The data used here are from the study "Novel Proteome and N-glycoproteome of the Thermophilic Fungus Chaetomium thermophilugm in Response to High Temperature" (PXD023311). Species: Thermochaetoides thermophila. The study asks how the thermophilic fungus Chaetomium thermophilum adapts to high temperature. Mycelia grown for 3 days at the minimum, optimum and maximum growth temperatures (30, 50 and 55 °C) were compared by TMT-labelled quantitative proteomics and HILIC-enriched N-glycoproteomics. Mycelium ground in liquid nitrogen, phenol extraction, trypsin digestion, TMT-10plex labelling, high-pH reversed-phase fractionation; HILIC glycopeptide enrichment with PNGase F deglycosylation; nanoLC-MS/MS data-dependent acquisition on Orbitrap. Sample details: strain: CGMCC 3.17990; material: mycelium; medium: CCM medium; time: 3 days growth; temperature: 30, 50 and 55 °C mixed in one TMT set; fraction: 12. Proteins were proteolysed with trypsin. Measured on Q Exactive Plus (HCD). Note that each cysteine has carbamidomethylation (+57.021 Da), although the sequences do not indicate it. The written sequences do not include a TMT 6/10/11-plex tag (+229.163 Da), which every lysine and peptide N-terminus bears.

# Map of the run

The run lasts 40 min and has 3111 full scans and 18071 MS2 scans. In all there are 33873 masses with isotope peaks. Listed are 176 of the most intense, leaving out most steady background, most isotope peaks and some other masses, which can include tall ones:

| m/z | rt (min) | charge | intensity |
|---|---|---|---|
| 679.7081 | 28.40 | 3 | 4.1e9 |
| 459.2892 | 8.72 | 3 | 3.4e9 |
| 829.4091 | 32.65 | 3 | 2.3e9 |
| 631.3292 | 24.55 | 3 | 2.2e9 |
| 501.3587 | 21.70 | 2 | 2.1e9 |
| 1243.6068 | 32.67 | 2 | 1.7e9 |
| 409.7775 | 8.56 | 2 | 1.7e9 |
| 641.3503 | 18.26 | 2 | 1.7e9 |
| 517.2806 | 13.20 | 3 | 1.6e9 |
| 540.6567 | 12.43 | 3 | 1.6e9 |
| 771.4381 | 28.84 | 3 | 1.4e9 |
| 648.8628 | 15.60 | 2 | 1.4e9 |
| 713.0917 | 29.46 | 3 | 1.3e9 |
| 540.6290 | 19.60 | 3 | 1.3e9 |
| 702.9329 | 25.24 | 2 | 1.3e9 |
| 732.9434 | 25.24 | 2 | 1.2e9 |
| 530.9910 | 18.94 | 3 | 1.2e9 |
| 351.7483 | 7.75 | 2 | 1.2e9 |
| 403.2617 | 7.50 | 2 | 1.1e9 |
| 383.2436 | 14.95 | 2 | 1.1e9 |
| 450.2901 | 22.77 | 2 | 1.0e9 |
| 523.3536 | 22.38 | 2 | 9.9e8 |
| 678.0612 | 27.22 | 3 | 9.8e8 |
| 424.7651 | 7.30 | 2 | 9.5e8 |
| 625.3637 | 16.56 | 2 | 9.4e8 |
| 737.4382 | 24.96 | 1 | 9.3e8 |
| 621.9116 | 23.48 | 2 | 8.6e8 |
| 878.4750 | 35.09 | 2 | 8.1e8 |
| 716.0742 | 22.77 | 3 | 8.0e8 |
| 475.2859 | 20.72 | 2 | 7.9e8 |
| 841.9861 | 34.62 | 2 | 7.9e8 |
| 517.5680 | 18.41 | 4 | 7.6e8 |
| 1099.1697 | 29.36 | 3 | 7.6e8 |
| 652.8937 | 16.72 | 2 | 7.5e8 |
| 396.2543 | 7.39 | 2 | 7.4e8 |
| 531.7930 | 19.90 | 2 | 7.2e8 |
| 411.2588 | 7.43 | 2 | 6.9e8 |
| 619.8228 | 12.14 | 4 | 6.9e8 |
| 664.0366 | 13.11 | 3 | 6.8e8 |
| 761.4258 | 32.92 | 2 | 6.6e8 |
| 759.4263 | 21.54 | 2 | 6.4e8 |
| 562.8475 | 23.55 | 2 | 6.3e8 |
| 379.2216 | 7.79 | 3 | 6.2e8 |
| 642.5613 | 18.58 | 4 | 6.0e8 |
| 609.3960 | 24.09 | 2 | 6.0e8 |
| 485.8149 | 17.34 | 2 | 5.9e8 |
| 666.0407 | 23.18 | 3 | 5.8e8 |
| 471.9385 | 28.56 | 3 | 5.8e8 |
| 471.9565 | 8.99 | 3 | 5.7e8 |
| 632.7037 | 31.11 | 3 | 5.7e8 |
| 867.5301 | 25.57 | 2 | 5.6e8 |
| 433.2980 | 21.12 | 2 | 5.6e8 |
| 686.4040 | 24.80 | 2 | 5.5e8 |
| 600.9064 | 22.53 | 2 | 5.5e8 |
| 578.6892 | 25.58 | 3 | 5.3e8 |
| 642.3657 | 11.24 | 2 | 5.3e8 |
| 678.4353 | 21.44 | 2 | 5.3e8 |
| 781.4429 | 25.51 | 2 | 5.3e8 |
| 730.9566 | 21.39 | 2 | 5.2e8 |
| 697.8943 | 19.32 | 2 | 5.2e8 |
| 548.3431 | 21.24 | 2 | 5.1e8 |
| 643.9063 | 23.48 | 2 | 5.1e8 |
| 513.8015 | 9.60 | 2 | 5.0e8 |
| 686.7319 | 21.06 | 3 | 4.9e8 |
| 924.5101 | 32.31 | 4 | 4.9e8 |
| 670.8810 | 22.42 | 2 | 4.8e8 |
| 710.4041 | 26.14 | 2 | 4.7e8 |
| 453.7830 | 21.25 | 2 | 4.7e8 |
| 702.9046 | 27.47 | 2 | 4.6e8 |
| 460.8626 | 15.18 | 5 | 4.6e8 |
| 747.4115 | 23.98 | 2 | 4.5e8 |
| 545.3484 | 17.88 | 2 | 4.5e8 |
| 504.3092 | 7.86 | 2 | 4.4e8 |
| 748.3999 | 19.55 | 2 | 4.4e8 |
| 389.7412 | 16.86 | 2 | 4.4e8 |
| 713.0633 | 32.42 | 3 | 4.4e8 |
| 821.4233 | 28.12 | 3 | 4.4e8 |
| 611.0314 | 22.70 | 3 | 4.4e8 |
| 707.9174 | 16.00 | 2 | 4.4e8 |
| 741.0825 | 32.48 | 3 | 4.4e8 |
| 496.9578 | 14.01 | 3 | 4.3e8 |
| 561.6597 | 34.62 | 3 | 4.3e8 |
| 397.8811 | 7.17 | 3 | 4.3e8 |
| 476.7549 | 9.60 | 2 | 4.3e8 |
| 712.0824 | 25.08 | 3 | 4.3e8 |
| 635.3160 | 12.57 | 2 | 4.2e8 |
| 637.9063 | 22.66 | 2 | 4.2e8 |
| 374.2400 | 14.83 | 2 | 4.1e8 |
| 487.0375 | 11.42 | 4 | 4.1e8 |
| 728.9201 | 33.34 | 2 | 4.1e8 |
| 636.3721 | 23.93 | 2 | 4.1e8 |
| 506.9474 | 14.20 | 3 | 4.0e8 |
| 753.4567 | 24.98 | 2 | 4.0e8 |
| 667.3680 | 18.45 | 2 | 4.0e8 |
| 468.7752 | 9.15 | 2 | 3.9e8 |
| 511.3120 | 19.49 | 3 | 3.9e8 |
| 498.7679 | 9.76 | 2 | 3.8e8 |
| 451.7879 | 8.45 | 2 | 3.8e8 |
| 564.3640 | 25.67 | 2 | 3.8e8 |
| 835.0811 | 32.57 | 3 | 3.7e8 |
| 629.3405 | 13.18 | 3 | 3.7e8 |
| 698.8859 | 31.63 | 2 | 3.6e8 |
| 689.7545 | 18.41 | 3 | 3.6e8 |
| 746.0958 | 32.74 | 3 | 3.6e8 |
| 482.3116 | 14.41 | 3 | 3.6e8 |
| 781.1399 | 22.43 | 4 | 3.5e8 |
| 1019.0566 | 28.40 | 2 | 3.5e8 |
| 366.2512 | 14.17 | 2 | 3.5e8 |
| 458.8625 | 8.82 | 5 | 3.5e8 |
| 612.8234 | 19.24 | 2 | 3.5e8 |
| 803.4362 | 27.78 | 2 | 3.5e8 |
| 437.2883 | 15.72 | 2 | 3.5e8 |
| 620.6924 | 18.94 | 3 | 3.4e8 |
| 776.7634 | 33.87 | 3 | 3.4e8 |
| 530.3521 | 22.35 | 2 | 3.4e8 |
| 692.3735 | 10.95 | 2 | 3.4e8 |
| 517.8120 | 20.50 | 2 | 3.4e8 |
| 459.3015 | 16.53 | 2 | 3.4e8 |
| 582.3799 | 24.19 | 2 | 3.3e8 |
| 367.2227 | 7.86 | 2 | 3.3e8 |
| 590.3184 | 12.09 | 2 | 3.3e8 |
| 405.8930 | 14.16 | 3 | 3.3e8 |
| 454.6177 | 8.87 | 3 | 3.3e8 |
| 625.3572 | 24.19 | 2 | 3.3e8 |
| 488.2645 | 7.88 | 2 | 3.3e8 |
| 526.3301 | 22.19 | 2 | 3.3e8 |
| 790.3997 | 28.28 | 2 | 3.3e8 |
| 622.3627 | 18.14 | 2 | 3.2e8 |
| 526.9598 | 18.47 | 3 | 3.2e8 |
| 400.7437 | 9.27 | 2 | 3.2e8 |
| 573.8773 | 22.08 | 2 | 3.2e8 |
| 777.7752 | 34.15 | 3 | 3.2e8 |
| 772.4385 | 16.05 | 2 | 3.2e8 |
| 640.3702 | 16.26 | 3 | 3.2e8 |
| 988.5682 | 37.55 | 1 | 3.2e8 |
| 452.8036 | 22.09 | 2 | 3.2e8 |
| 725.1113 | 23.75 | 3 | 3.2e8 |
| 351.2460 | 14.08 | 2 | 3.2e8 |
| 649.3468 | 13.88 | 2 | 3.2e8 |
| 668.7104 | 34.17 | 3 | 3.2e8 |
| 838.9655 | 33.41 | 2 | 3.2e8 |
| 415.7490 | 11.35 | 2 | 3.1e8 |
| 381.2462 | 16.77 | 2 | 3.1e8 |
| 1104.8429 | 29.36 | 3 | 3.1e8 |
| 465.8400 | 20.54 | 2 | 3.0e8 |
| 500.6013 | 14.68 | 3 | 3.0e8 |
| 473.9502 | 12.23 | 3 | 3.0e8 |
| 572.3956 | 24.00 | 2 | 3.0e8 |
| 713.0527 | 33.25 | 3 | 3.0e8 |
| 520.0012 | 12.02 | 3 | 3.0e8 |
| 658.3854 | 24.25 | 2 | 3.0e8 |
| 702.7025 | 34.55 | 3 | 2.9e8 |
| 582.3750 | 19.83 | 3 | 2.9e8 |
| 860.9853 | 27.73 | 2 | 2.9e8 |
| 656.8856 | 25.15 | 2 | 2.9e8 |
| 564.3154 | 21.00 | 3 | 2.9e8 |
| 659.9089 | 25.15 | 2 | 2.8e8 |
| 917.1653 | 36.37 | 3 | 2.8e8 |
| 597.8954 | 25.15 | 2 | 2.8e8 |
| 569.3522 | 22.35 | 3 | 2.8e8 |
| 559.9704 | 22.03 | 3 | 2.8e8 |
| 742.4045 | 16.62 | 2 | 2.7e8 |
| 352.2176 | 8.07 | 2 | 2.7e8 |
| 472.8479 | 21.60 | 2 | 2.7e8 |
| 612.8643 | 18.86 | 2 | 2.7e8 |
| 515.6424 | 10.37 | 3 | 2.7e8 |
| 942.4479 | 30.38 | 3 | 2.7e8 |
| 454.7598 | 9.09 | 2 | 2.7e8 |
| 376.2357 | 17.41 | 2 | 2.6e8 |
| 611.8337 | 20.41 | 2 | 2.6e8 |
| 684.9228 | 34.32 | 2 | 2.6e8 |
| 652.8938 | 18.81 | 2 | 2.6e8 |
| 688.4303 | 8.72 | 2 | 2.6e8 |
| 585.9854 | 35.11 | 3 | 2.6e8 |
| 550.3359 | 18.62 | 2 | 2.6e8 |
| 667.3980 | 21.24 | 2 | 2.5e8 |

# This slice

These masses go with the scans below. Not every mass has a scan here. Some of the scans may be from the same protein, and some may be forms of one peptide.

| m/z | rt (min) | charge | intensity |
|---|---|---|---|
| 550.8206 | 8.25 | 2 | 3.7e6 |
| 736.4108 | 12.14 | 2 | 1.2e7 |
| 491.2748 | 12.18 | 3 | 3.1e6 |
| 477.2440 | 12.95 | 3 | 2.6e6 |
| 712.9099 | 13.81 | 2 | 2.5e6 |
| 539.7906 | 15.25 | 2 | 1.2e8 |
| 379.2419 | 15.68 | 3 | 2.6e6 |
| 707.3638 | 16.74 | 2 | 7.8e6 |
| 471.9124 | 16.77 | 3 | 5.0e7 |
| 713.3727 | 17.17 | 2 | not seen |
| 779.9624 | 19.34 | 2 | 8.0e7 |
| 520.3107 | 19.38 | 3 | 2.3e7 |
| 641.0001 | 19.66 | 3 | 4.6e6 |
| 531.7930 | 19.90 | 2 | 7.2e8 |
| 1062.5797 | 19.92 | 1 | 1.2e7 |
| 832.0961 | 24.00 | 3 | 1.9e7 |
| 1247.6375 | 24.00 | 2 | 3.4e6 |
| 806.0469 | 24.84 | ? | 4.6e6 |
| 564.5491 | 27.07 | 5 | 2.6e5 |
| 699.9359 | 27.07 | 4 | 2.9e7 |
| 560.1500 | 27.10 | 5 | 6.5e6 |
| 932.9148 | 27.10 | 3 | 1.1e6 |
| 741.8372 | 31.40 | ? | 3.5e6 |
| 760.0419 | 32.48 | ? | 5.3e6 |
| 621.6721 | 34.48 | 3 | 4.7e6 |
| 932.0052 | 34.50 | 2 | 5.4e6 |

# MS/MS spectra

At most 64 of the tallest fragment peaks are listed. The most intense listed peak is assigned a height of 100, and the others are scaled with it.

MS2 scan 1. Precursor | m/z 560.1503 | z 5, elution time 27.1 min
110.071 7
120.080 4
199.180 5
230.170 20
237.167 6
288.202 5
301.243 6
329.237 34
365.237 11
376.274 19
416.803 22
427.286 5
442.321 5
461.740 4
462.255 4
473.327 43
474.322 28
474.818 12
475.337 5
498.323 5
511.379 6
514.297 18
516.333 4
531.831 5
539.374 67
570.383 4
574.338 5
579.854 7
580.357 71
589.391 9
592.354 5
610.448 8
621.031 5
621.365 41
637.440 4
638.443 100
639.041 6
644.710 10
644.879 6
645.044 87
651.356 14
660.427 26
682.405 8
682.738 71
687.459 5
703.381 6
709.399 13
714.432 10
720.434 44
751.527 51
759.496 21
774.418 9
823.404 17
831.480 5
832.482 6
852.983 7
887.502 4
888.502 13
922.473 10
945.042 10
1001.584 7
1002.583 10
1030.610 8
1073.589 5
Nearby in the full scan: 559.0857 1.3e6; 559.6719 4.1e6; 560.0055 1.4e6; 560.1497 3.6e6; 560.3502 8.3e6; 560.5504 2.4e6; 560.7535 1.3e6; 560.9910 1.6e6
Interpretation: VPLVLLASKEEPDDKVK [confident]
Source protein: Dienelactone hydrolase domain-containing protein (CTHT_0013300, G0S1E4, Chaetomium thermophilum)
Annotation:
638.443	b4
645.044	y11+++
682.738	y12+++
580.357	y6++
539.374	b3
751.527	b5
720.434	y13+++
621.365	y10+++
329.237	b1
474.322	y4++
416.803	y3++
230.170	cleaved tag
376.274	y1
709.399	y8++
610.448	a4
301.243	a1
703.381	int SKEE
511.379	a3
644.879	y7++
592.354	y9+++
498.323	int ASK-H2O
531.831	y5++
574.338	int SKE
516.333	int ASK
Further peaks fit a co-eluting peptide: VIFAVVGDHPELR/3 at m/z 560.99, with y2 288.202, b2 442.321, y4 514.297, b3 589.391, y5 651.356, b4 660.427, b5 759.496, y7 823.404, y8 922.473, b8 1030.610

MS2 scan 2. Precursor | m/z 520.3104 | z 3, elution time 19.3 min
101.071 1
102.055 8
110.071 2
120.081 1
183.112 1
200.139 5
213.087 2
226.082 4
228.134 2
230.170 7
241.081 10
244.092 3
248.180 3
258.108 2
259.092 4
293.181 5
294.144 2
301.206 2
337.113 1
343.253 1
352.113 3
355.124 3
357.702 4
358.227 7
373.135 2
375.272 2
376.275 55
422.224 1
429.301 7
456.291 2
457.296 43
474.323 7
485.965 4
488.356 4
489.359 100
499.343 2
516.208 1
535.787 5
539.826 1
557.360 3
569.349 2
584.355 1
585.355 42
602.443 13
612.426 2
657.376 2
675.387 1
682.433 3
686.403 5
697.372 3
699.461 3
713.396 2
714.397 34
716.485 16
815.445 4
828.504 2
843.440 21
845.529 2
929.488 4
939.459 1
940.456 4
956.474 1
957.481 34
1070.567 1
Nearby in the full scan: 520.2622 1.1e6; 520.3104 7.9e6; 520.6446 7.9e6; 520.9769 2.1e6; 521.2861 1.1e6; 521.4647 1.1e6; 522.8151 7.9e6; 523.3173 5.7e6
Interpretation: AGVQEENILK [confident]
Source protein: Saccharopine dehydrogenase [NAD(+), L-lysine-forming] (CTHT_0060440, G0SF14, Chaetomium thermophilum)
Annotation:
489.359	y2
376.275	y1
457.296	b3
585.355	b4
957.481	b7
714.397	b5
843.440	b6
716.485	y4
602.443	y3
241.081	int EE-H2O
102.055	imm. E
358.227	b2
429.301	a3
230.170	cleaved tag
686.403	a5
200.139	int VQ-CO
929.488	a7
226.082	int EN-H2O
259.092	int EE
815.445	a6
940.456	b7-NH3
697.372	b5-NH3
699.461	y4-NH3
557.360	a4
244.092	int EN
355.124	int EEN-H2O
301.206	b1
845.529	y5
258.108	int QE
373.135	int EEN
228.134	int VQ
828.504	y5-NH3
1070.567	b8
101.071	imm. Q

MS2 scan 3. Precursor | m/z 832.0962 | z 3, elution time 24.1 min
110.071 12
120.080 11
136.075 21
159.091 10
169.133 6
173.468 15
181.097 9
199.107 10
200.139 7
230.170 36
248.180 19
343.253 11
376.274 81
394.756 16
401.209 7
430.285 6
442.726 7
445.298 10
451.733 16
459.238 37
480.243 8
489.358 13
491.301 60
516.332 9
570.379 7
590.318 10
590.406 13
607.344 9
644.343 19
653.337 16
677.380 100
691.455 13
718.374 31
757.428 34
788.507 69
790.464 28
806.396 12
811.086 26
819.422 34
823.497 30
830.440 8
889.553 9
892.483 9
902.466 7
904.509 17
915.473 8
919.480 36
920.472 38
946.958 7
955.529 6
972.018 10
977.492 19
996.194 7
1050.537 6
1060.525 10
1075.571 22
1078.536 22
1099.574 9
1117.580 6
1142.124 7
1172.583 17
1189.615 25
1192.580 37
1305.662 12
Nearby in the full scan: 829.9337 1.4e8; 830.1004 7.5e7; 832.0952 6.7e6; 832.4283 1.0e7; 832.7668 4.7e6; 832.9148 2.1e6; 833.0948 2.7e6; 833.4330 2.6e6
Interpretation: ISCQTTGTNINGNNLWDK [confident]
Source protein: SH3b domain-containing protein (CTHT_0004310, G0RZV2, Chaetomium thermophilum)
Annotation:
677.380	y3
376.274	y1
491.301	y2
920.472	b6
1192.580	b9
230.170	cleaved tag
819.422	b5
718.374	b4
790.464	y4
1189.615	y8
1078.536	b8
1075.571	y7
977.492	b7
1172.583	y8-NH3
904.509	y5
1305.662	b10
343.253	b1
590.318	b3
1060.525	b8-H2O
159.091	imm. W
902.466	b6-H2O
1050.537	a8
430.285	b2

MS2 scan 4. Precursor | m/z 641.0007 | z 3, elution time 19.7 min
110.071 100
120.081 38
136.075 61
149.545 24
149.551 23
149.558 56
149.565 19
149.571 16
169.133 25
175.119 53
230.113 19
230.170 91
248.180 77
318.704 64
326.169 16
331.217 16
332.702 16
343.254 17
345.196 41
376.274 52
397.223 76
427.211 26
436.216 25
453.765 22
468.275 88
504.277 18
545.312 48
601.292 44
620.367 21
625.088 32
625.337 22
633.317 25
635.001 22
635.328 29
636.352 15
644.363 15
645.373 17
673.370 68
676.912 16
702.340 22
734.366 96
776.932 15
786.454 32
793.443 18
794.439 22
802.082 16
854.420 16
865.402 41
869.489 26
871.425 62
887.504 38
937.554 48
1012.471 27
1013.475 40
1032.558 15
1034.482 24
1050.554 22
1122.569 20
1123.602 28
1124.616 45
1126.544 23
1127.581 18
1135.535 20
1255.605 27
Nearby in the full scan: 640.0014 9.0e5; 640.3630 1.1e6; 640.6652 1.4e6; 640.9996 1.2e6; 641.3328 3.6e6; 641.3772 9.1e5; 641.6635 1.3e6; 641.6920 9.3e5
Interpretation: SLDQLTYHTELSER [confident]
Source protein: Replication factor C subunit 5 (CTHT_0013780, G0S1J1, Chaetomium thermophilum)
Annotation:
110.071	imm. H
734.366	y6
230.170	cleaved tag
673.370	b4
871.425	y7
136.075	imm. Y
175.119	y1
545.312	b3
887.504	b6
786.454	b5
635.328	parent-NH3+++
869.489	b6-H2O
427.211	y7-H2O++
436.216	y7++
633.317	y5
1034.482	y8
635.001	parent-H2O+++
1135.535	y9
504.277	y4
645.373	a4
1032.558	b7-H2O

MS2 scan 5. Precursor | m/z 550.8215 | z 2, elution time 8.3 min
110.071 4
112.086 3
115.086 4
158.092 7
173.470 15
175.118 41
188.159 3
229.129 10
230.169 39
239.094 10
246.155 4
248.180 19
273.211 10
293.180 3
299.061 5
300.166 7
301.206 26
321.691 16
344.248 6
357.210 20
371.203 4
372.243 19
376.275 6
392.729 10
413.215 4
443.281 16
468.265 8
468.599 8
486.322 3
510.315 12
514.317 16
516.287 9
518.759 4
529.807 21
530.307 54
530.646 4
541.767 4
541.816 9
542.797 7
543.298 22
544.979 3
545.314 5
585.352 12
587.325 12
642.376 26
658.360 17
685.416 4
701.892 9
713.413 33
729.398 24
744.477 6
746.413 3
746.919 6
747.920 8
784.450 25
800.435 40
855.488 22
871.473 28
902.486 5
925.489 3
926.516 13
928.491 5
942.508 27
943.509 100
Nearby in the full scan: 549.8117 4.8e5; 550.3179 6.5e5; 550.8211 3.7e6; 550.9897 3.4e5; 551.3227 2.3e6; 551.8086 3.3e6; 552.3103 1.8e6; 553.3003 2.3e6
Interpretation: AAAAAGAAAAR [confident]
Source protein: Uncharacterized protein (CTHT_0038100, G0S8A2, Chaetomium thermophilum)
Annotation:
175.118	y1
800.435	y10
230.169	cleaved tag
713.413	b7
642.376	b6
301.206	b1
784.450	b8
729.398	y9
855.488	b9
372.243	b2
658.360	y8
514.317	b4
443.281	b3
926.516	b10
587.325	y7
585.352	b5
229.129	y2-NH3
273.211	a1
541.816	parent-H2O++
516.287	y6
300.166	y3-NH3
158.092	y1-NH3
344.248	a2
371.203	y4-NH3
685.416	a7
246.155	y2
112.086	imm. R-NH3
486.322	a4

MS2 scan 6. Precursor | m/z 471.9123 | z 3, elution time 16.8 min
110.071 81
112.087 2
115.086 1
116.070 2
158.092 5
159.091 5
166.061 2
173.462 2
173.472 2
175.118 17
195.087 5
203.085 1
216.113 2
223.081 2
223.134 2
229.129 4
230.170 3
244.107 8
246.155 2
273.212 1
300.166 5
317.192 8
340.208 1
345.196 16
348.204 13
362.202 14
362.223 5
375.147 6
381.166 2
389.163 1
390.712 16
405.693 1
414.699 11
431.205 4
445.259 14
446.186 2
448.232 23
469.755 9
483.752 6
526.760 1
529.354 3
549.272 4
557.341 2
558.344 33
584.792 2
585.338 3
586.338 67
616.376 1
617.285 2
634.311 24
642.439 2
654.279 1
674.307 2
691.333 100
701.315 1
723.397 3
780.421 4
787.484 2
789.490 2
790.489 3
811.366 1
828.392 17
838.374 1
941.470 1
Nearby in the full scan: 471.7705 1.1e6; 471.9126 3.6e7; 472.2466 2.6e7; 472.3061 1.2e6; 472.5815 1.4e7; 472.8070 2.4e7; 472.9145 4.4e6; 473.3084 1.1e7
Interpretation: DQIHGWMAAR [confident]
Source protein: Dienelactone hydrolase domain-containing protein (CTHT_0013300, G0S1E4, Chaetomium thermophilum)
Annotation:
691.333	y6
110.071	imm. H
586.338	b3
558.344	a3
634.311	y5
448.232	y4
175.118	y1
828.392	y7
345.196	b1
390.712	b5++
445.259	a2
362.202	b4++
414.699	y7++
244.107	int GW
317.192	y3
375.147	int GWM
483.752	b6++
195.087	int HG
300.166	y3-NH3
159.091	imm. W
158.092	y1-NH3
549.272	b7++
229.129	y2-NH3
780.421	b5
431.205	y4-NH3
723.397	b4
230.170	cleaved tag
674.307	y6-NH3
216.113	int GW-CO
446.186	int GWMA
584.792	b8++
246.155	y2
617.285	y5-NH3
381.166	int HGW
112.087	imm. R-NH3
203.085	int MA
389.163	int WMA
811.366	y7-NH3
526.760	y9-NH3++
941.470	y8

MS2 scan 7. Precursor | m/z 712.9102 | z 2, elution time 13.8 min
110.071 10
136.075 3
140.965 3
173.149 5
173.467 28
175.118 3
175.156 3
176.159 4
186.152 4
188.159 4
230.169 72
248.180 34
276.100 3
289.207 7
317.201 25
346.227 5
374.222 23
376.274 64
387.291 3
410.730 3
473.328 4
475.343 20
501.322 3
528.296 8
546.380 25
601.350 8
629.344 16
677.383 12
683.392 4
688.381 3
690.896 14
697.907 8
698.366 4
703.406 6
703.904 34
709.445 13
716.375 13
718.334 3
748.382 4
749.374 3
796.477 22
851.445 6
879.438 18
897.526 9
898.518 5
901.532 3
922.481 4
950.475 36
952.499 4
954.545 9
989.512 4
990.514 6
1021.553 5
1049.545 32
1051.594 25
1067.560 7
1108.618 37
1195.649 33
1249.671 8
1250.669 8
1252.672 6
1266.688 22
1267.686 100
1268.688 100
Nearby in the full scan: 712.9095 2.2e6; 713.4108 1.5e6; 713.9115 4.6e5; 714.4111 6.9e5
Interpretation: SGPGTSYAVK [confident]
Source protein: SH3b domain-containing protein (CTHT_0004310, G0RZV2, Chaetomium thermophilum)
Annotation:
230.169	cleaved tag
376.274	y1
1108.618	y9
950.475	b8
703.904	parent-H2O++
1049.545	b9
546.380	y3
317.201	b1
1051.594	y8
374.222	b2
796.477	y5
475.343	y2
879.438	b7
629.344	b5
709.445	y4
716.375	b6
897.526	y6
954.545	y7
528.296	b4
601.350	a5
289.207	a1
851.445	a7
1021.553	a9
346.227	a2
922.481	a8
698.366	b6-H2O
688.381	a6
136.075	imm. Y

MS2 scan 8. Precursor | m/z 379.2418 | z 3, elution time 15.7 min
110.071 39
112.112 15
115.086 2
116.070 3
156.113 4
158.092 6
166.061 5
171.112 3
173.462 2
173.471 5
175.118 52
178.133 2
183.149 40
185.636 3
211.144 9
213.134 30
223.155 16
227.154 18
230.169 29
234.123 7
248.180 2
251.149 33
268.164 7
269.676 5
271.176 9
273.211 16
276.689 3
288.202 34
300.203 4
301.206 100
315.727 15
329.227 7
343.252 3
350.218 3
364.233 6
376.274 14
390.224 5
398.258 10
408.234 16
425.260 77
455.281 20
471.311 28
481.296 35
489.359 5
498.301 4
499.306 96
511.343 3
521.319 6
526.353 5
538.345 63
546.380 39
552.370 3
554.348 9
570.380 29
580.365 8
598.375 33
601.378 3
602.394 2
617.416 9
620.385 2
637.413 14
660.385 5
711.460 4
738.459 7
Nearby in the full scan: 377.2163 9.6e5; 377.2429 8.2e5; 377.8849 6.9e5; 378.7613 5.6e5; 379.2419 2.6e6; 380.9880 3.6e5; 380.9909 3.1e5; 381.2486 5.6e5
Interpretation: APTVLHLR [confident]
Source protein: Saccharopine dehydrogenase [NAD(+), L-lysine-forming] (CTHT_0060440, G0SF14, Chaetomium thermophilum)
Annotation:
301.206	b1
499.306	b3
425.260	y3
538.345	y4
175.118	y1
110.071	imm. H
288.202	y2
598.375	b4
251.149	int LH
213.134	y3++
570.380	a4
230.169	cleaved tag
471.311	a3
223.155	int LH-CO
273.211	a1
408.234	y3-NH3
637.413	y5
398.258	b2
271.176	y2-NH3
580.365	b4-H2O
738.459	y6
158.092	y1-NH3
364.233	int LHL
521.319	y4-NH3
269.676	y4++
711.460	b5
350.218	int VLH
620.385	y5-NH3

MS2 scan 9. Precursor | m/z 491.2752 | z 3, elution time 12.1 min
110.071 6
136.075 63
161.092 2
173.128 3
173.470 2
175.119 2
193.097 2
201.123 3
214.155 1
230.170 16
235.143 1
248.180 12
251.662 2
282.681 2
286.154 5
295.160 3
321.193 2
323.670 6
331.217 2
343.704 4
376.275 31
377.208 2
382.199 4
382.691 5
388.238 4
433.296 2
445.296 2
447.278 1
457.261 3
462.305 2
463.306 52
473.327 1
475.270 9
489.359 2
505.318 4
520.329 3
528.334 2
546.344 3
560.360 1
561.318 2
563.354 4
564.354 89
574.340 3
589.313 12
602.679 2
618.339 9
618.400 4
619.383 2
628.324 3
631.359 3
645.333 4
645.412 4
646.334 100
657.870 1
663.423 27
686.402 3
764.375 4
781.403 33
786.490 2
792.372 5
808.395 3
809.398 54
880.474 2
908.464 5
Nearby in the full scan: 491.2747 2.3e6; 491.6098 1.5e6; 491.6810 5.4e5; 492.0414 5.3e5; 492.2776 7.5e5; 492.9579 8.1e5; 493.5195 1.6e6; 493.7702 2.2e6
Interpretation: TGSNGYVTSK [confident]
Source protein: SH3b domain-containing protein (CTHT_0004310, G0RZV2, Chaetomium thermophilum)
Annotation:
646.334	b5
564.354	y3
136.075	imm. Y
809.398	b6
463.306	y2
781.403	a6
376.275	y1
663.423	y4
230.170	cleaved tag
589.313	b4
618.339	a5
475.270	b3
908.464	b7
792.372	b6-NH3
388.238	b2
645.412	y4-H2O
201.123	int VT
628.324	b5-H2O
457.261	b3-H2O
546.344	y3-H2O
173.128	int VT-CO
282.681	y3++
331.217	b1
445.296	y2-H2O
561.318	a4
880.474	a7
447.278	a3

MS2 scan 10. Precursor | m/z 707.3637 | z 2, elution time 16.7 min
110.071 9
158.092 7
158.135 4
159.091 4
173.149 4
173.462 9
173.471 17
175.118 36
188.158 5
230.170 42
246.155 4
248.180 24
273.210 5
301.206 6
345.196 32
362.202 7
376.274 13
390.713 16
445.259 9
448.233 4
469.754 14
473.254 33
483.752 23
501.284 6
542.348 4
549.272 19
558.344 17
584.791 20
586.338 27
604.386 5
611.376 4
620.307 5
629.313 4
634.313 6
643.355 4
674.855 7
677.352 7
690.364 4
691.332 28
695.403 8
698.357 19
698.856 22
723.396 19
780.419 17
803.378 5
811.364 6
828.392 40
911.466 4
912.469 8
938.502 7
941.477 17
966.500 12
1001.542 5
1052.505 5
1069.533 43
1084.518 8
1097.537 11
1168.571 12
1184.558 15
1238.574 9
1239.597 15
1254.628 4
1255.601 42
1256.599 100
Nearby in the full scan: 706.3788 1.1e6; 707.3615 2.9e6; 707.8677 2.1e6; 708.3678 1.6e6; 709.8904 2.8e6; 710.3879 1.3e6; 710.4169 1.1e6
The same neutral mass as scan 6, at another charge and at about the same time. Shared peaks include scan 6's b8++, y1, y2, y4, y5, y6, y7 and y8.
Interpretation: DQIHGWMAAR [confident]
Source protein: Dienelactone hydrolase domain-containing protein (CTHT_0013300, G0S1E4, Chaetomium thermophilum)
Annotation:
1069.533	y9
230.170	cleaved tag
828.392	y7
175.118	y1
473.254	b2
345.196	b1
691.332	y6
586.338	b3
483.752	b6++
698.856	parent-NH3++
584.791	b8++
723.396	b4
549.272	b7++
698.357	parent-H2O++
558.344	a3
941.477	y8
780.419	b5
390.713	b5++
1168.571	b8
966.500	b6
1097.537	b7
445.259	a2
110.071	imm. H
695.403	a4
938.502	a6
158.092	y1-NH3
811.364	y7-NH3
634.313	y5
1052.505	y9-NH3
620.307	b9++
159.091	imm. W
448.233	y4
246.155	y2

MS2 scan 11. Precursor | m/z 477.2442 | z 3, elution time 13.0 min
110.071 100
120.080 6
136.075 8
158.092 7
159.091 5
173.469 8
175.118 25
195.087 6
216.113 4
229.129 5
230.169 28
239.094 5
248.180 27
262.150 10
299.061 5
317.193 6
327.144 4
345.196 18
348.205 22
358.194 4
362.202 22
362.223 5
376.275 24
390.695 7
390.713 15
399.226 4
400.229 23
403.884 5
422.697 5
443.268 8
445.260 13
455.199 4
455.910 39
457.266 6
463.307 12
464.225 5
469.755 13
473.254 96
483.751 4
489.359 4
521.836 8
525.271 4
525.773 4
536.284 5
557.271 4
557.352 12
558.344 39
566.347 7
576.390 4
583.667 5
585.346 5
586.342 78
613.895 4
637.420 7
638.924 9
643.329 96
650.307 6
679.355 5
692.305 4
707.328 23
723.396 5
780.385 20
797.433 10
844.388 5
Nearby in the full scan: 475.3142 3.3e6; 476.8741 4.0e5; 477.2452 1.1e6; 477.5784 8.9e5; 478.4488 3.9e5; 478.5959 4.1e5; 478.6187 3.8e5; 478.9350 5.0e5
Compared with scan 6, this peptide measures about 16.00 Da heavier. The peaks in common include scan 6's b1, b3, b4, b4++, b5++, b6++, y1 and y3. Moved by the same mass, divided by the ion's charge: scan 6's b7++ to 557.271, y4 to 464.225, y5 to 650.307, y6 to 707.328, y7 to 844.388.
Interpretation: DQIHGWM[+15.9949]AAR [confident]
Source protein: Dienelactone hydrolase domain-containing protein (CTHT_0013300, G0S1E4, Chaetomium thermophilum)
Annotation:
110.071	imm. H
643.329	y6-CH4SO
473.254	b2
586.342	b3
455.910	parent-CH4SO+++
558.344	a3
230.169	cleaved tag
175.118	y1
400.229	y4-CH4SO
707.328	y6
362.202	b4++
780.385	y7-CH4SO
345.196	b1
390.713	b5++
445.260	a2
390.695	y7-CH4SO++
158.092	y1-NH3
317.193	y3
195.087	int HG
650.307	y5
159.091	imm. W
723.396	b4
229.129	y2-NH3
422.697	y7++
464.225	y4
844.388	y7
557.271	b7++
483.751	b6++

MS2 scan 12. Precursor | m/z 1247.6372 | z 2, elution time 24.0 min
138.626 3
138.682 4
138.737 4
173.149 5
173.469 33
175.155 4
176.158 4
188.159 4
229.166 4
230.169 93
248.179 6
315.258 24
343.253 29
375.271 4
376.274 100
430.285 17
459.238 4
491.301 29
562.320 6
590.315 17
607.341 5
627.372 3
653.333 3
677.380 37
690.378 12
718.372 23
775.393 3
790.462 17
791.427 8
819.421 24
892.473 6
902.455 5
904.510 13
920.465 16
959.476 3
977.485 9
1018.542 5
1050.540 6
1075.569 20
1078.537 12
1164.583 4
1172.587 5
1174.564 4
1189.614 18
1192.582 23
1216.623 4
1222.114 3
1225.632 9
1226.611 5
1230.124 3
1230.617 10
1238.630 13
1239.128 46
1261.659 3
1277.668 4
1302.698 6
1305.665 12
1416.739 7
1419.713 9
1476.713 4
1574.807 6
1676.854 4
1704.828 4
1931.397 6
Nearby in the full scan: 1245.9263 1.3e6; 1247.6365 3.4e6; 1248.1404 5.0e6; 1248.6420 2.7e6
Same neutral mass as scan 3, in a different charge state and at about the same time. Recurring here: that scan's b10, y1, y2, y3, y4, y5, y7 and y8.
Interpretation: ISCQTTGTNINGNNLWDK [confident]
Source protein: SH3b domain-containing protein (CTHT_0004310, G0RZV2, Chaetomium thermophilum)
Annotation:
376.274	y1
230.169	cleaved tag
1239.128	parent-NH3++
677.380	y3
343.253	b1
491.301	y2
315.258	a1
819.421	b5
718.372	b4
1192.582	b9
1075.569	y7
1189.614	y8
430.285	b2
590.315	b3
790.462	y4
920.465	b6
904.510	y5
1238.630	parent-H2O++
1078.537	b8
690.378	a4
1305.665	b10
1419.713	b11
977.485	b7
791.427	a5
1416.739	y10
1050.540	a8
1302.698	y9
562.320	a3
1574.807	y12
892.473	a6
1018.542	y6
1172.587	y8-NH3
902.455	b6-H2O
1174.564	b9-H2O
1704.828	b14
1277.668	a10
1164.583	a9
959.476	b7-H2O

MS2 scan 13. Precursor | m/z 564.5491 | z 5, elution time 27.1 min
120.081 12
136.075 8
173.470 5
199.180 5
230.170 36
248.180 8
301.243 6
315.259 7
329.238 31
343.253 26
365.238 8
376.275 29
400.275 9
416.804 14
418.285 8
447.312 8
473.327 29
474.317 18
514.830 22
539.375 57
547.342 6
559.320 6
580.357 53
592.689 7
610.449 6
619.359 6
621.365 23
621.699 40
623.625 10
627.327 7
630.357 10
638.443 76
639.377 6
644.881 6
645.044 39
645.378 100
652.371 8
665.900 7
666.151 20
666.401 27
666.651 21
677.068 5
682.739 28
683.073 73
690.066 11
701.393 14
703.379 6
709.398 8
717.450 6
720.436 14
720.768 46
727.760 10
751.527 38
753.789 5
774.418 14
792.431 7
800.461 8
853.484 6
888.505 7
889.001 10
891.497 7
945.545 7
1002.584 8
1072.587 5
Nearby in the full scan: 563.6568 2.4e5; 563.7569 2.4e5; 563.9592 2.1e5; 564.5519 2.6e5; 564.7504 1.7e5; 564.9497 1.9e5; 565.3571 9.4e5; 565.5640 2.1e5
Interpretation: no reliable match

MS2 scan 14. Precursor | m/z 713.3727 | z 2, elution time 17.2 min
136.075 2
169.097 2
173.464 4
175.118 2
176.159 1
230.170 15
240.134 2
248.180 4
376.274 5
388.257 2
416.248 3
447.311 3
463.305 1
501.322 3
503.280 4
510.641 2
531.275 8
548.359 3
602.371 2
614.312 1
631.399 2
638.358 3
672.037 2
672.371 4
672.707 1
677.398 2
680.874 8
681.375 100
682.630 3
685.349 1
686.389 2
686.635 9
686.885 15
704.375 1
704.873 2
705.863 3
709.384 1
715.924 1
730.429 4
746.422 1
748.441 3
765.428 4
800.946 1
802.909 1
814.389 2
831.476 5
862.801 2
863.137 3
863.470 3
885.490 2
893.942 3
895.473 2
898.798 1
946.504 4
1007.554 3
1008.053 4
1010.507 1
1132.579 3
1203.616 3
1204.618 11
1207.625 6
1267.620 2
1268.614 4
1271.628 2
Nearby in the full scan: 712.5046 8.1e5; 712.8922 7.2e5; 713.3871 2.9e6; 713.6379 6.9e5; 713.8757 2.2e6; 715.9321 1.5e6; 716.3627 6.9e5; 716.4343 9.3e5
Interpretation: WDM[+15.9949]AETAK [probable]
Source protein: Saccharopine dehydrogenase [NAD(+), L-lysine-forming] (CTHT_0060440, G0SF14, Chaetomium thermophilum)
Annotation:
681.375	parent-CH4SO++
230.170	cleaved tag
531.275	b2
831.476	y6-CH4SO
376.274	y1
946.504	y7-CH4SO
730.429	y5-H2O
503.280	a2
548.359	y3
748.441	y5
416.248	b1
447.311	y2
388.257	a1
814.389	b5-CH4SO
677.398	y4
895.473	y6
704.873	parent-H2O++ iso1
614.312	b3-CH4SO
704.375	parent-H2O++
1010.507	y7
685.349	b4-CH4SO

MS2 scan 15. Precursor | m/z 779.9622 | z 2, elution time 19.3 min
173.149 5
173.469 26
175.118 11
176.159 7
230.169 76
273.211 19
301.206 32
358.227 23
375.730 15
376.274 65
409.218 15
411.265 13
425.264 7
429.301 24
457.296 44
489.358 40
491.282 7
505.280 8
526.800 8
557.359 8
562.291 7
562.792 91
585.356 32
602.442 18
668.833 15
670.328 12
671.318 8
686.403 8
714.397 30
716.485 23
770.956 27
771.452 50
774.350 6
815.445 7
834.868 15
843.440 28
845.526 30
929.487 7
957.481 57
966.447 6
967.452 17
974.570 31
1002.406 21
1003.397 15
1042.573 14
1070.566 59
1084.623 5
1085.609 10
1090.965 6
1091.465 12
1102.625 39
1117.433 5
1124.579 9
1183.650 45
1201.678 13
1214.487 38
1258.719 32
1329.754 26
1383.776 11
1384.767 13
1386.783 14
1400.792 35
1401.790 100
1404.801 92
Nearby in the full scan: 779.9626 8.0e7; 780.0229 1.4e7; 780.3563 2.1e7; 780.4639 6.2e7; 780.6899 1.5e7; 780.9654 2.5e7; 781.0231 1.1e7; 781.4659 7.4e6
Same neutral mass as scan 2, at another charge and at about the same time. The peaks in common include scan 2's b6, b7, b8, y1, y2, y3, y4 and y5.
Interpretation: AGVQEENILK [confident]
Source protein: Saccharopine dehydrogenase [NAD(+), L-lysine-forming] (CTHT_0060440, G0SF14, Chaetomium thermophilum)
Annotation:
230.169	cleaved tag
376.274	y1
1070.566	b8
957.481	b7
771.452	parent-NH3++
1183.650	b9
457.296	b3
489.358	y2
1102.625	y7
585.356	b4
301.206	b1
1258.719	y9
974.570	y6
845.526	y5
714.397	b5
843.440	b6
770.956	parent-H2O++
429.301	a3
716.485	y4
358.227	b2
273.211	a1
602.442	y3
1042.573	a8
1085.609	y7-NH3
557.359	a4
686.403	a5
929.487	a7
815.445	a6
1084.623	y7-H2O

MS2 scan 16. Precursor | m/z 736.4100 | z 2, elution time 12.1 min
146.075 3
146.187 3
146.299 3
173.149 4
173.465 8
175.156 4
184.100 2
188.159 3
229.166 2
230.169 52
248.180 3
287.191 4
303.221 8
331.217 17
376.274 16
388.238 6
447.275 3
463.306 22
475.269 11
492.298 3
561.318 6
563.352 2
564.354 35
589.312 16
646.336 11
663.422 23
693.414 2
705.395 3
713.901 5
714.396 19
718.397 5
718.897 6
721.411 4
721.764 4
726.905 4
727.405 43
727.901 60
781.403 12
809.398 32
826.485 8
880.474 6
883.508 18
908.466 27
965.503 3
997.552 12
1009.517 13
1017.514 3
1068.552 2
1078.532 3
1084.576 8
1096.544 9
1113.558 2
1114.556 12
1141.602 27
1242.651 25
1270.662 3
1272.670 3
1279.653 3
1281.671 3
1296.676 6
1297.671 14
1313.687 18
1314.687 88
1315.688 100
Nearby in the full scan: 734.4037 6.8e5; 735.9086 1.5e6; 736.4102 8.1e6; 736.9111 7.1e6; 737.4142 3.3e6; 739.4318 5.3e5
Same neutral mass as scan 9, in a different charge state and at about the same time. Shared peaks include scan 9's b4, b5, b6, b7, y1, y2, y3 and y4.
Interpretation: TGSNGYVTSK [confident]
Source protein: SH3b domain-containing protein (CTHT_0004310, G0RZV2, Chaetomium thermophilum)
Annotation:
727.901	parent-NH3++
230.169	cleaved tag
727.405	parent-H2O++
564.354	y3
809.398	b6
908.466	b7
1141.602	y9
663.422	y4
463.306	y2
883.508	y6
331.217	b1
376.274	y1
589.312	b4
1009.517	b8
781.403	a6
997.552	y7
646.336	b5
475.269	b3
1096.544	b9
1084.576	y8
303.221	a1
826.485	y5
561.318	a4
880.474	a7
388.238	b2
447.275	a3
1078.532	b9-H2O
1068.552	a9

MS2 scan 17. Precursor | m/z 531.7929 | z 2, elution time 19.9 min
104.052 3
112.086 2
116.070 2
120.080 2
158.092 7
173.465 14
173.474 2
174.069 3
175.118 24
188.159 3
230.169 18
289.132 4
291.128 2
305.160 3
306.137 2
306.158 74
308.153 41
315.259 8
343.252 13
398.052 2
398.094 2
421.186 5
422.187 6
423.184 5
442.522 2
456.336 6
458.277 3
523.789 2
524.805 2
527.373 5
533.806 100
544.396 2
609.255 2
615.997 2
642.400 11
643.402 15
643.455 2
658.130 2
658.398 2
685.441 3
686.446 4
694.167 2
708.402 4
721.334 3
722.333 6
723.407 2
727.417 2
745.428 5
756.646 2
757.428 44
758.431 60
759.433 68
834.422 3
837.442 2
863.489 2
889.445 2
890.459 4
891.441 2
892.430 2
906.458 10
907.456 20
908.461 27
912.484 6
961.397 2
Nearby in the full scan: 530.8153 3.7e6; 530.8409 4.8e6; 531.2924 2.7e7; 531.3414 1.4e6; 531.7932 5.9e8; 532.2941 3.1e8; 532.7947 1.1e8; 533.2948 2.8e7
Interpretation: LLADDMR [confident]
Source protein: SH3b domain-containing protein (CTHT_0004310, G0RZV2, Chaetomium thermophilum)
Annotation:
306.158	y2
757.428	b5
175.118	y1
230.169	cleaved tag
343.252	b1
642.400	b4
315.259	a1
158.092	y1-NH3
456.336	b2
421.186	y3
527.373	b3
289.132	y2-NH3
104.052	imm. M
112.086	imm. R-NH3

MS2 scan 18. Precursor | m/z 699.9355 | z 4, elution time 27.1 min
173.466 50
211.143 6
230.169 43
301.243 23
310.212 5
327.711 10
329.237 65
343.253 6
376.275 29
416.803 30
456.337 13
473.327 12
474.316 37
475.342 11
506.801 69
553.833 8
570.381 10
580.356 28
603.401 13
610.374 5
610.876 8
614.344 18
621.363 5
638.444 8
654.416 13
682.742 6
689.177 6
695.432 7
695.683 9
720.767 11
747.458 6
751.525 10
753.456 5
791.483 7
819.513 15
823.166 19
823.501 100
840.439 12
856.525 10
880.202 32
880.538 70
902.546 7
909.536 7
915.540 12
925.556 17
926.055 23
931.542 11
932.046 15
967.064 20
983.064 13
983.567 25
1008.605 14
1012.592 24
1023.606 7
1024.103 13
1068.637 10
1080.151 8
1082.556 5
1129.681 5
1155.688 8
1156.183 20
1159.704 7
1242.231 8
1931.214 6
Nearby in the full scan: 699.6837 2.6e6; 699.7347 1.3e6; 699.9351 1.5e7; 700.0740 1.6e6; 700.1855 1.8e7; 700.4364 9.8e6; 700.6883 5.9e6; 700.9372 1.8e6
The same neutral mass as scan 1, at another charge and at about the same time. Shared peaks include that scan's b4, b5, y1, y3++, y4++, y6++, y10+++ and y12+++.
Interpretation: VPLVLLASKEEPDDKVK [confident]
Source protein: Dienelactone hydrolase domain-containing protein (CTHT_0013300, G0S1E4, Chaetomium thermophilum)
Annotation:
823.501	y16+++
329.237	b1
230.169	cleaved tag
474.316	y4++
416.803	y3++
376.275	y1
580.356	y6++
983.567	b14++ iso1
301.243	a1
926.055	b13++ iso1
967.064	y11++
925.556	b13++
819.513	b11++
932.046	y10++ iso1
1024.103	y12++ iso1
983.064	b14++
931.542	y10++
475.342	y2
751.525	b5
695.683	parent-NH3++++
638.444	b4
1080.151	y13++
1023.606	y12++
695.432	parent-H2O++++
1159.704	y6
211.143	int PL
682.742	y12+++
1129.681	y14++
310.212	int PLV
621.363	y10+++
753.456	y14+++

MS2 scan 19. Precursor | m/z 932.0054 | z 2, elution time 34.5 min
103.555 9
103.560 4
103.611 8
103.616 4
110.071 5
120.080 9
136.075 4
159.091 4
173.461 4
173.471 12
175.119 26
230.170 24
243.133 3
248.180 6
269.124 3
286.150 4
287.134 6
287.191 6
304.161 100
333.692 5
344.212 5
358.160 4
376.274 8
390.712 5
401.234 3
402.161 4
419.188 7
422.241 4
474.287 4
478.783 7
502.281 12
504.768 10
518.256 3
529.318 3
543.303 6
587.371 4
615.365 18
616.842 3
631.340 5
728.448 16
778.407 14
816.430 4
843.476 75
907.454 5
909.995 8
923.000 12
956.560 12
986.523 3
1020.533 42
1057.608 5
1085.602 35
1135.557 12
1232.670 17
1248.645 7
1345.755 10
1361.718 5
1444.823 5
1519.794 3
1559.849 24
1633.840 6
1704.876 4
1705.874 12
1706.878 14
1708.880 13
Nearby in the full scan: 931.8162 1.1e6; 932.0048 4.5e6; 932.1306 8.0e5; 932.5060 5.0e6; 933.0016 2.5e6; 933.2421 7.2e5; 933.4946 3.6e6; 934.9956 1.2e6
Interpretation: GGGTLLDLEFLVDER [confident]
Source protein: Saccharopine dehydrogenase [NAD(+), L-lysine-forming] (CTHT_0060440, G0SF14, Chaetomium thermophilum)
Annotation:
304.161	y2
843.476	b7
1020.533	y8
1085.602	b9
175.119	y1
230.170	cleaved tag
1559.849	b13
615.365	b5
1232.670	b10
728.448	b6
778.407	y6
956.560	b8
923.000	parent-H2O++
502.281	b4
1135.557	y9
1345.755	b11
120.080	imm. F
1248.645	y10
419.188	y3
287.191	b1
287.134	y2-NH3
1444.823	b12
1361.718	y11
344.212	b2
1057.608	a9
907.454	y7
631.340	y5
402.161	y3-NH3
474.287	a4
587.371	a5
358.160	int DLE
286.150	y2-H2O
401.234	b3
518.256	y4
243.133	int LE
1519.794	y13

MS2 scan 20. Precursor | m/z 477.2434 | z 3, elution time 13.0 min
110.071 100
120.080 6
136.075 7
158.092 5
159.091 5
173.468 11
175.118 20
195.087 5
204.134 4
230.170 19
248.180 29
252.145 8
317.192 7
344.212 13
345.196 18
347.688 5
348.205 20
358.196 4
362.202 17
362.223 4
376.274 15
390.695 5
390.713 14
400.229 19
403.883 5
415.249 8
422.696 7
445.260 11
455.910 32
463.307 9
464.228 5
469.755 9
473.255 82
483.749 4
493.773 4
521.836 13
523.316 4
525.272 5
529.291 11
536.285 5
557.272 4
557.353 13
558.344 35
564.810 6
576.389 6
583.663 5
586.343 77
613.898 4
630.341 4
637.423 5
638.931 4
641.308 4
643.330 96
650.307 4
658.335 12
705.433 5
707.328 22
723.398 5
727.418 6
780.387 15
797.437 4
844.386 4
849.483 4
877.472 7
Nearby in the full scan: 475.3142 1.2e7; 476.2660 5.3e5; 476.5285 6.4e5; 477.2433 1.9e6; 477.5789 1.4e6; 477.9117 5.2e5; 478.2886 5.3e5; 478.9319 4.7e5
Same precursor as scan 11 and at about the same time. Shared peaks include scan 11's b7++, y1, y3, y4, y5, y6, y7 and y7++.
Interpretation: DQIHGWM[+15.9949]AAR [confident]
Source protein: Dienelactone hydrolase domain-containing protein (CTHT_0013300, G0S1E4, Chaetomium thermophilum)
Annotation:
110.071	imm. H
643.330	y6-CH4SO
473.255	b2
586.343	b3
558.344	a3
455.910	parent-CH4SO+++
707.328	y6
175.118	y1
400.229	y4-CH4SO
230.170	cleaved tag
345.196	b1
362.202	b4++
780.387	y7-CH4SO
390.713	b5++
445.260	a2
317.192	y3
422.696	y7++
464.228	y4
390.695	y7-CH4SO++
195.087	int HG
159.091	imm. W
723.398	b4
158.092	y1-NH3
557.272	b7++
844.386	y7
483.749	b6++
650.307	y5

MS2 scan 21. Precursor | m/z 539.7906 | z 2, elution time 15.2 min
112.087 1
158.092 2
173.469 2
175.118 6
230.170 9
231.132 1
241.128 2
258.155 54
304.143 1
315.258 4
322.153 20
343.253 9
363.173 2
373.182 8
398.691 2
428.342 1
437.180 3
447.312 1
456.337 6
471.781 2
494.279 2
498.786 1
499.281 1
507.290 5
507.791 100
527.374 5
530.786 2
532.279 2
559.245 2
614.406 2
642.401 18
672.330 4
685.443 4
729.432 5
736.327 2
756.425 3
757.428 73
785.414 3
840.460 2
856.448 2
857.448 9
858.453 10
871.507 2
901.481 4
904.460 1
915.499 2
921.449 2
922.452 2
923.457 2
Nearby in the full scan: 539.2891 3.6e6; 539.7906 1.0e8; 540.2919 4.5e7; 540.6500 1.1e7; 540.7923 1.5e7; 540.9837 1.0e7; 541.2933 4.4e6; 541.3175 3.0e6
Against scan 17, the neutral mass is about 16.00 Da heavier. Recurring here: scan 17's b1, b2, b3, b4, b5 and y1. Shifted by that mass: scan 17's y2 to 322.153, y3 to 437.180.
Interpretation: LLADDM[+15.9949]R [confident]
Source protein: SH3b domain-containing protein (CTHT_0004310, G0RZV2, Chaetomium thermophilum)
Annotation:
507.791	parent-CH4SO++
757.428	b5
258.155	y2-CH4SO
322.153	y2
642.401	b4
230.170	cleaved tag
343.253	b1
373.182	y3-CH4SO
456.337	b2
175.118	y1
729.432	a5
527.374	b3
672.330	y6-CH4SO
315.258	a1
437.180	y3
158.092	y1-NH3
530.786	parent-H2O++
840.460	b6-CH4SO
614.406	a4
559.245	y5-CH4SO
736.327	y6
304.143	y2-H2O
428.342	a2
112.087	imm. R-NH3
904.460	b6

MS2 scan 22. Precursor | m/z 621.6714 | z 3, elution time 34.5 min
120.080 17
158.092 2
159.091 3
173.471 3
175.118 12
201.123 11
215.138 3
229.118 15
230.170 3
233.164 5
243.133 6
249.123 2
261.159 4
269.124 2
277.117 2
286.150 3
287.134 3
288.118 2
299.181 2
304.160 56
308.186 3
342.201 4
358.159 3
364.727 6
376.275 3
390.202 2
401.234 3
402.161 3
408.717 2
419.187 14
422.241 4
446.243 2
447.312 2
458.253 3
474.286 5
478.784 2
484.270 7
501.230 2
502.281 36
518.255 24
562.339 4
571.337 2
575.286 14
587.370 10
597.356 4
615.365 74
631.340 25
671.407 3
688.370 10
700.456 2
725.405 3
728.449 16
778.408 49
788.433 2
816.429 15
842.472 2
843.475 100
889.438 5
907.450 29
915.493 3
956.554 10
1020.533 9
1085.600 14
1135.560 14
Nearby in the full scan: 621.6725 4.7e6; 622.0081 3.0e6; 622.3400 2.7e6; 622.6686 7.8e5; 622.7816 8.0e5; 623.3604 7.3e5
Same neutral mass as scan 19, at another charge and at about the same time. Recurring here: scan 19's y2, y3, y4, y5, y6, y7, y8 and y9.
Interpretation: GGGTLLDLEFLVDER [confident]
Source protein: Saccharopine dehydrogenase [NAD(+), L-lysine-forming] (CTHT_0060440, G0SF14, Chaetomium thermophilum)
Annotation:
843.475	b7
615.365	b5
304.160	y2
778.408	y6
502.281	b4
907.450	y7
631.340	y5
518.255	y4
120.080	imm. F
728.449	b6
229.118	int LD
419.187	y3
1085.600	b9
1135.560	y9
175.118	y1
201.123	int LD-CO
956.554	b8
587.370	a5
1020.533	y8
484.270	b4-H2O
243.133	int LE
889.438	y7-H2O
233.164	int FL-CO
474.286	a4
342.201	int LLD
261.159	int FL
597.356	b5-H2O
358.159	int DLE
286.150	y2-H2O
230.170	cleaved tag
401.234	b3
287.134	y2-NH3
215.138	int TL
402.161	y3-NH3
700.456	a6
390.202	int LEF
277.117	int EF
158.092	y1-NH3
249.123	int EF-CO
501.230	y4-NH3

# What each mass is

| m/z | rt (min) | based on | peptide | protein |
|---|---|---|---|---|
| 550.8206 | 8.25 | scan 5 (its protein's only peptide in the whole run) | AAAAAGAAAAR | Uncharacterized protein (G0S8A2) (rests on one peptide) |
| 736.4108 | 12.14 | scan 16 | TGSNGYVTSK | SH3b domain-containing protein (G0RZV2) |
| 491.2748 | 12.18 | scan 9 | TGSNGYVTSK | SH3b domain-containing protein (G0RZV2) |
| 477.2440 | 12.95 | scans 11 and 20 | DQIHGWM[+15.9949]AAR | Dienelactone hydrolase domain-containing protein (G0S1E4) |
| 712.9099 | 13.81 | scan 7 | SGPGTSYAVK | SH3b domain-containing protein (G0RZV2) |
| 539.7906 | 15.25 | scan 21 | LLADDM[+15.9949]R | SH3b domain-containing protein (G0RZV2) |
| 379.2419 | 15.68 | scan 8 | APTVLHLR | Saccharopine dehydrogenase [NAD(+), L-lysine-forming] (G0SF14) |
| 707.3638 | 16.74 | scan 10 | DQIHGWMAAR | Dienelactone hydrolase domain-containing protein (G0S1E4) |
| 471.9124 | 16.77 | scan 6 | DQIHGWMAAR | Dienelactone hydrolase domain-containing protein (G0S1E4) |
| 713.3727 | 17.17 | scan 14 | WDM[+15.9949]AETAK | Saccharopine dehydrogenase [NAD(+), L-lysine-forming] (G0SF14) |
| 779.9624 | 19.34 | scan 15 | AGVQEENILK | Saccharopine dehydrogenase [NAD(+), L-lysine-forming] (G0SF14) |
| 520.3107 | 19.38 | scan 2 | AGVQEENILK | Saccharopine dehydrogenase [NAD(+), L-lysine-forming] (G0SF14) |
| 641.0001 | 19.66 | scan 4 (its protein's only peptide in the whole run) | SLDQLTYHTELSER | Replication factor C subunit 5 (G0S1J1) (rests on one peptide) |
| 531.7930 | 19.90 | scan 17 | LLADDMR | SH3b domain-containing protein (G0RZV2) |
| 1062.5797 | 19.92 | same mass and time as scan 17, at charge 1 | LLADDMR | SH3b domain-containing protein (G0RZV2) |
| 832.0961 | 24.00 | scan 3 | ISCQTTGTNINGNNLWDK | SH3b domain-containing protein (G0RZV2) |
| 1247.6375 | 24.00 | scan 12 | ISCQTTGTNINGNNLWDK | SH3b domain-containing protein (G0RZV2) |
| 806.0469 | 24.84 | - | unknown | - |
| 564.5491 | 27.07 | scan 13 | unknown | - |
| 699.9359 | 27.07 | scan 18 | VPLVLLASKEEPDDKVK | Dienelactone hydrolase domain-containing protein (G0S1E4) |
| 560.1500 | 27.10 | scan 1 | VPLVLLASKEEPDDKVK | Dienelactone hydrolase domain-containing protein (G0S1E4) |
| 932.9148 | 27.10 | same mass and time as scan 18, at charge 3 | VPLVLLASKEEPDDKVK | Dienelactone hydrolase domain-containing protein (G0S1E4) |
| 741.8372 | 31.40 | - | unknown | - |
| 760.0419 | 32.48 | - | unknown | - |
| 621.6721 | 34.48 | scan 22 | GGGTLLDLEFLVDER | Saccharopine dehydrogenase [NAD(+), L-lysine-forming] (G0SF14) |
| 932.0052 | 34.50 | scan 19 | GGGTLLDLEFLVDER | Saccharopine dehydrogenase [NAD(+), L-lysine-forming] (G0SF14) |

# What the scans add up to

- Scans 1, 6, 10, 11, 18 and 20: 2 peptides of Dienelactone hydrolase domain-containing protein (CTHT_0013300, G0S1E4, Chaetomium thermophilum). These scans cover residues 271-287 and 305-314 of its 347 residues.
- Scans 2, 8, 14, 15, 19 and 22: 4 peptides of Saccharopine dehydrogenase [NAD(+), L-lysine-forming] (CTHT_0060440, G0SF14, Chaetomium thermophilum). These scans cover residues 2-9, 113-127 and 214-231 of its 392 residues.
- Scans 3, 7, 9, 12, 16, 17 and 21: 4 peptides of SH3b domain-containing protein (CTHT_0004310, G0RZV2, Chaetomium thermophilum). These scans cover residues 30-39, 50-67, 81-90 and 160-166 of its 263 residues.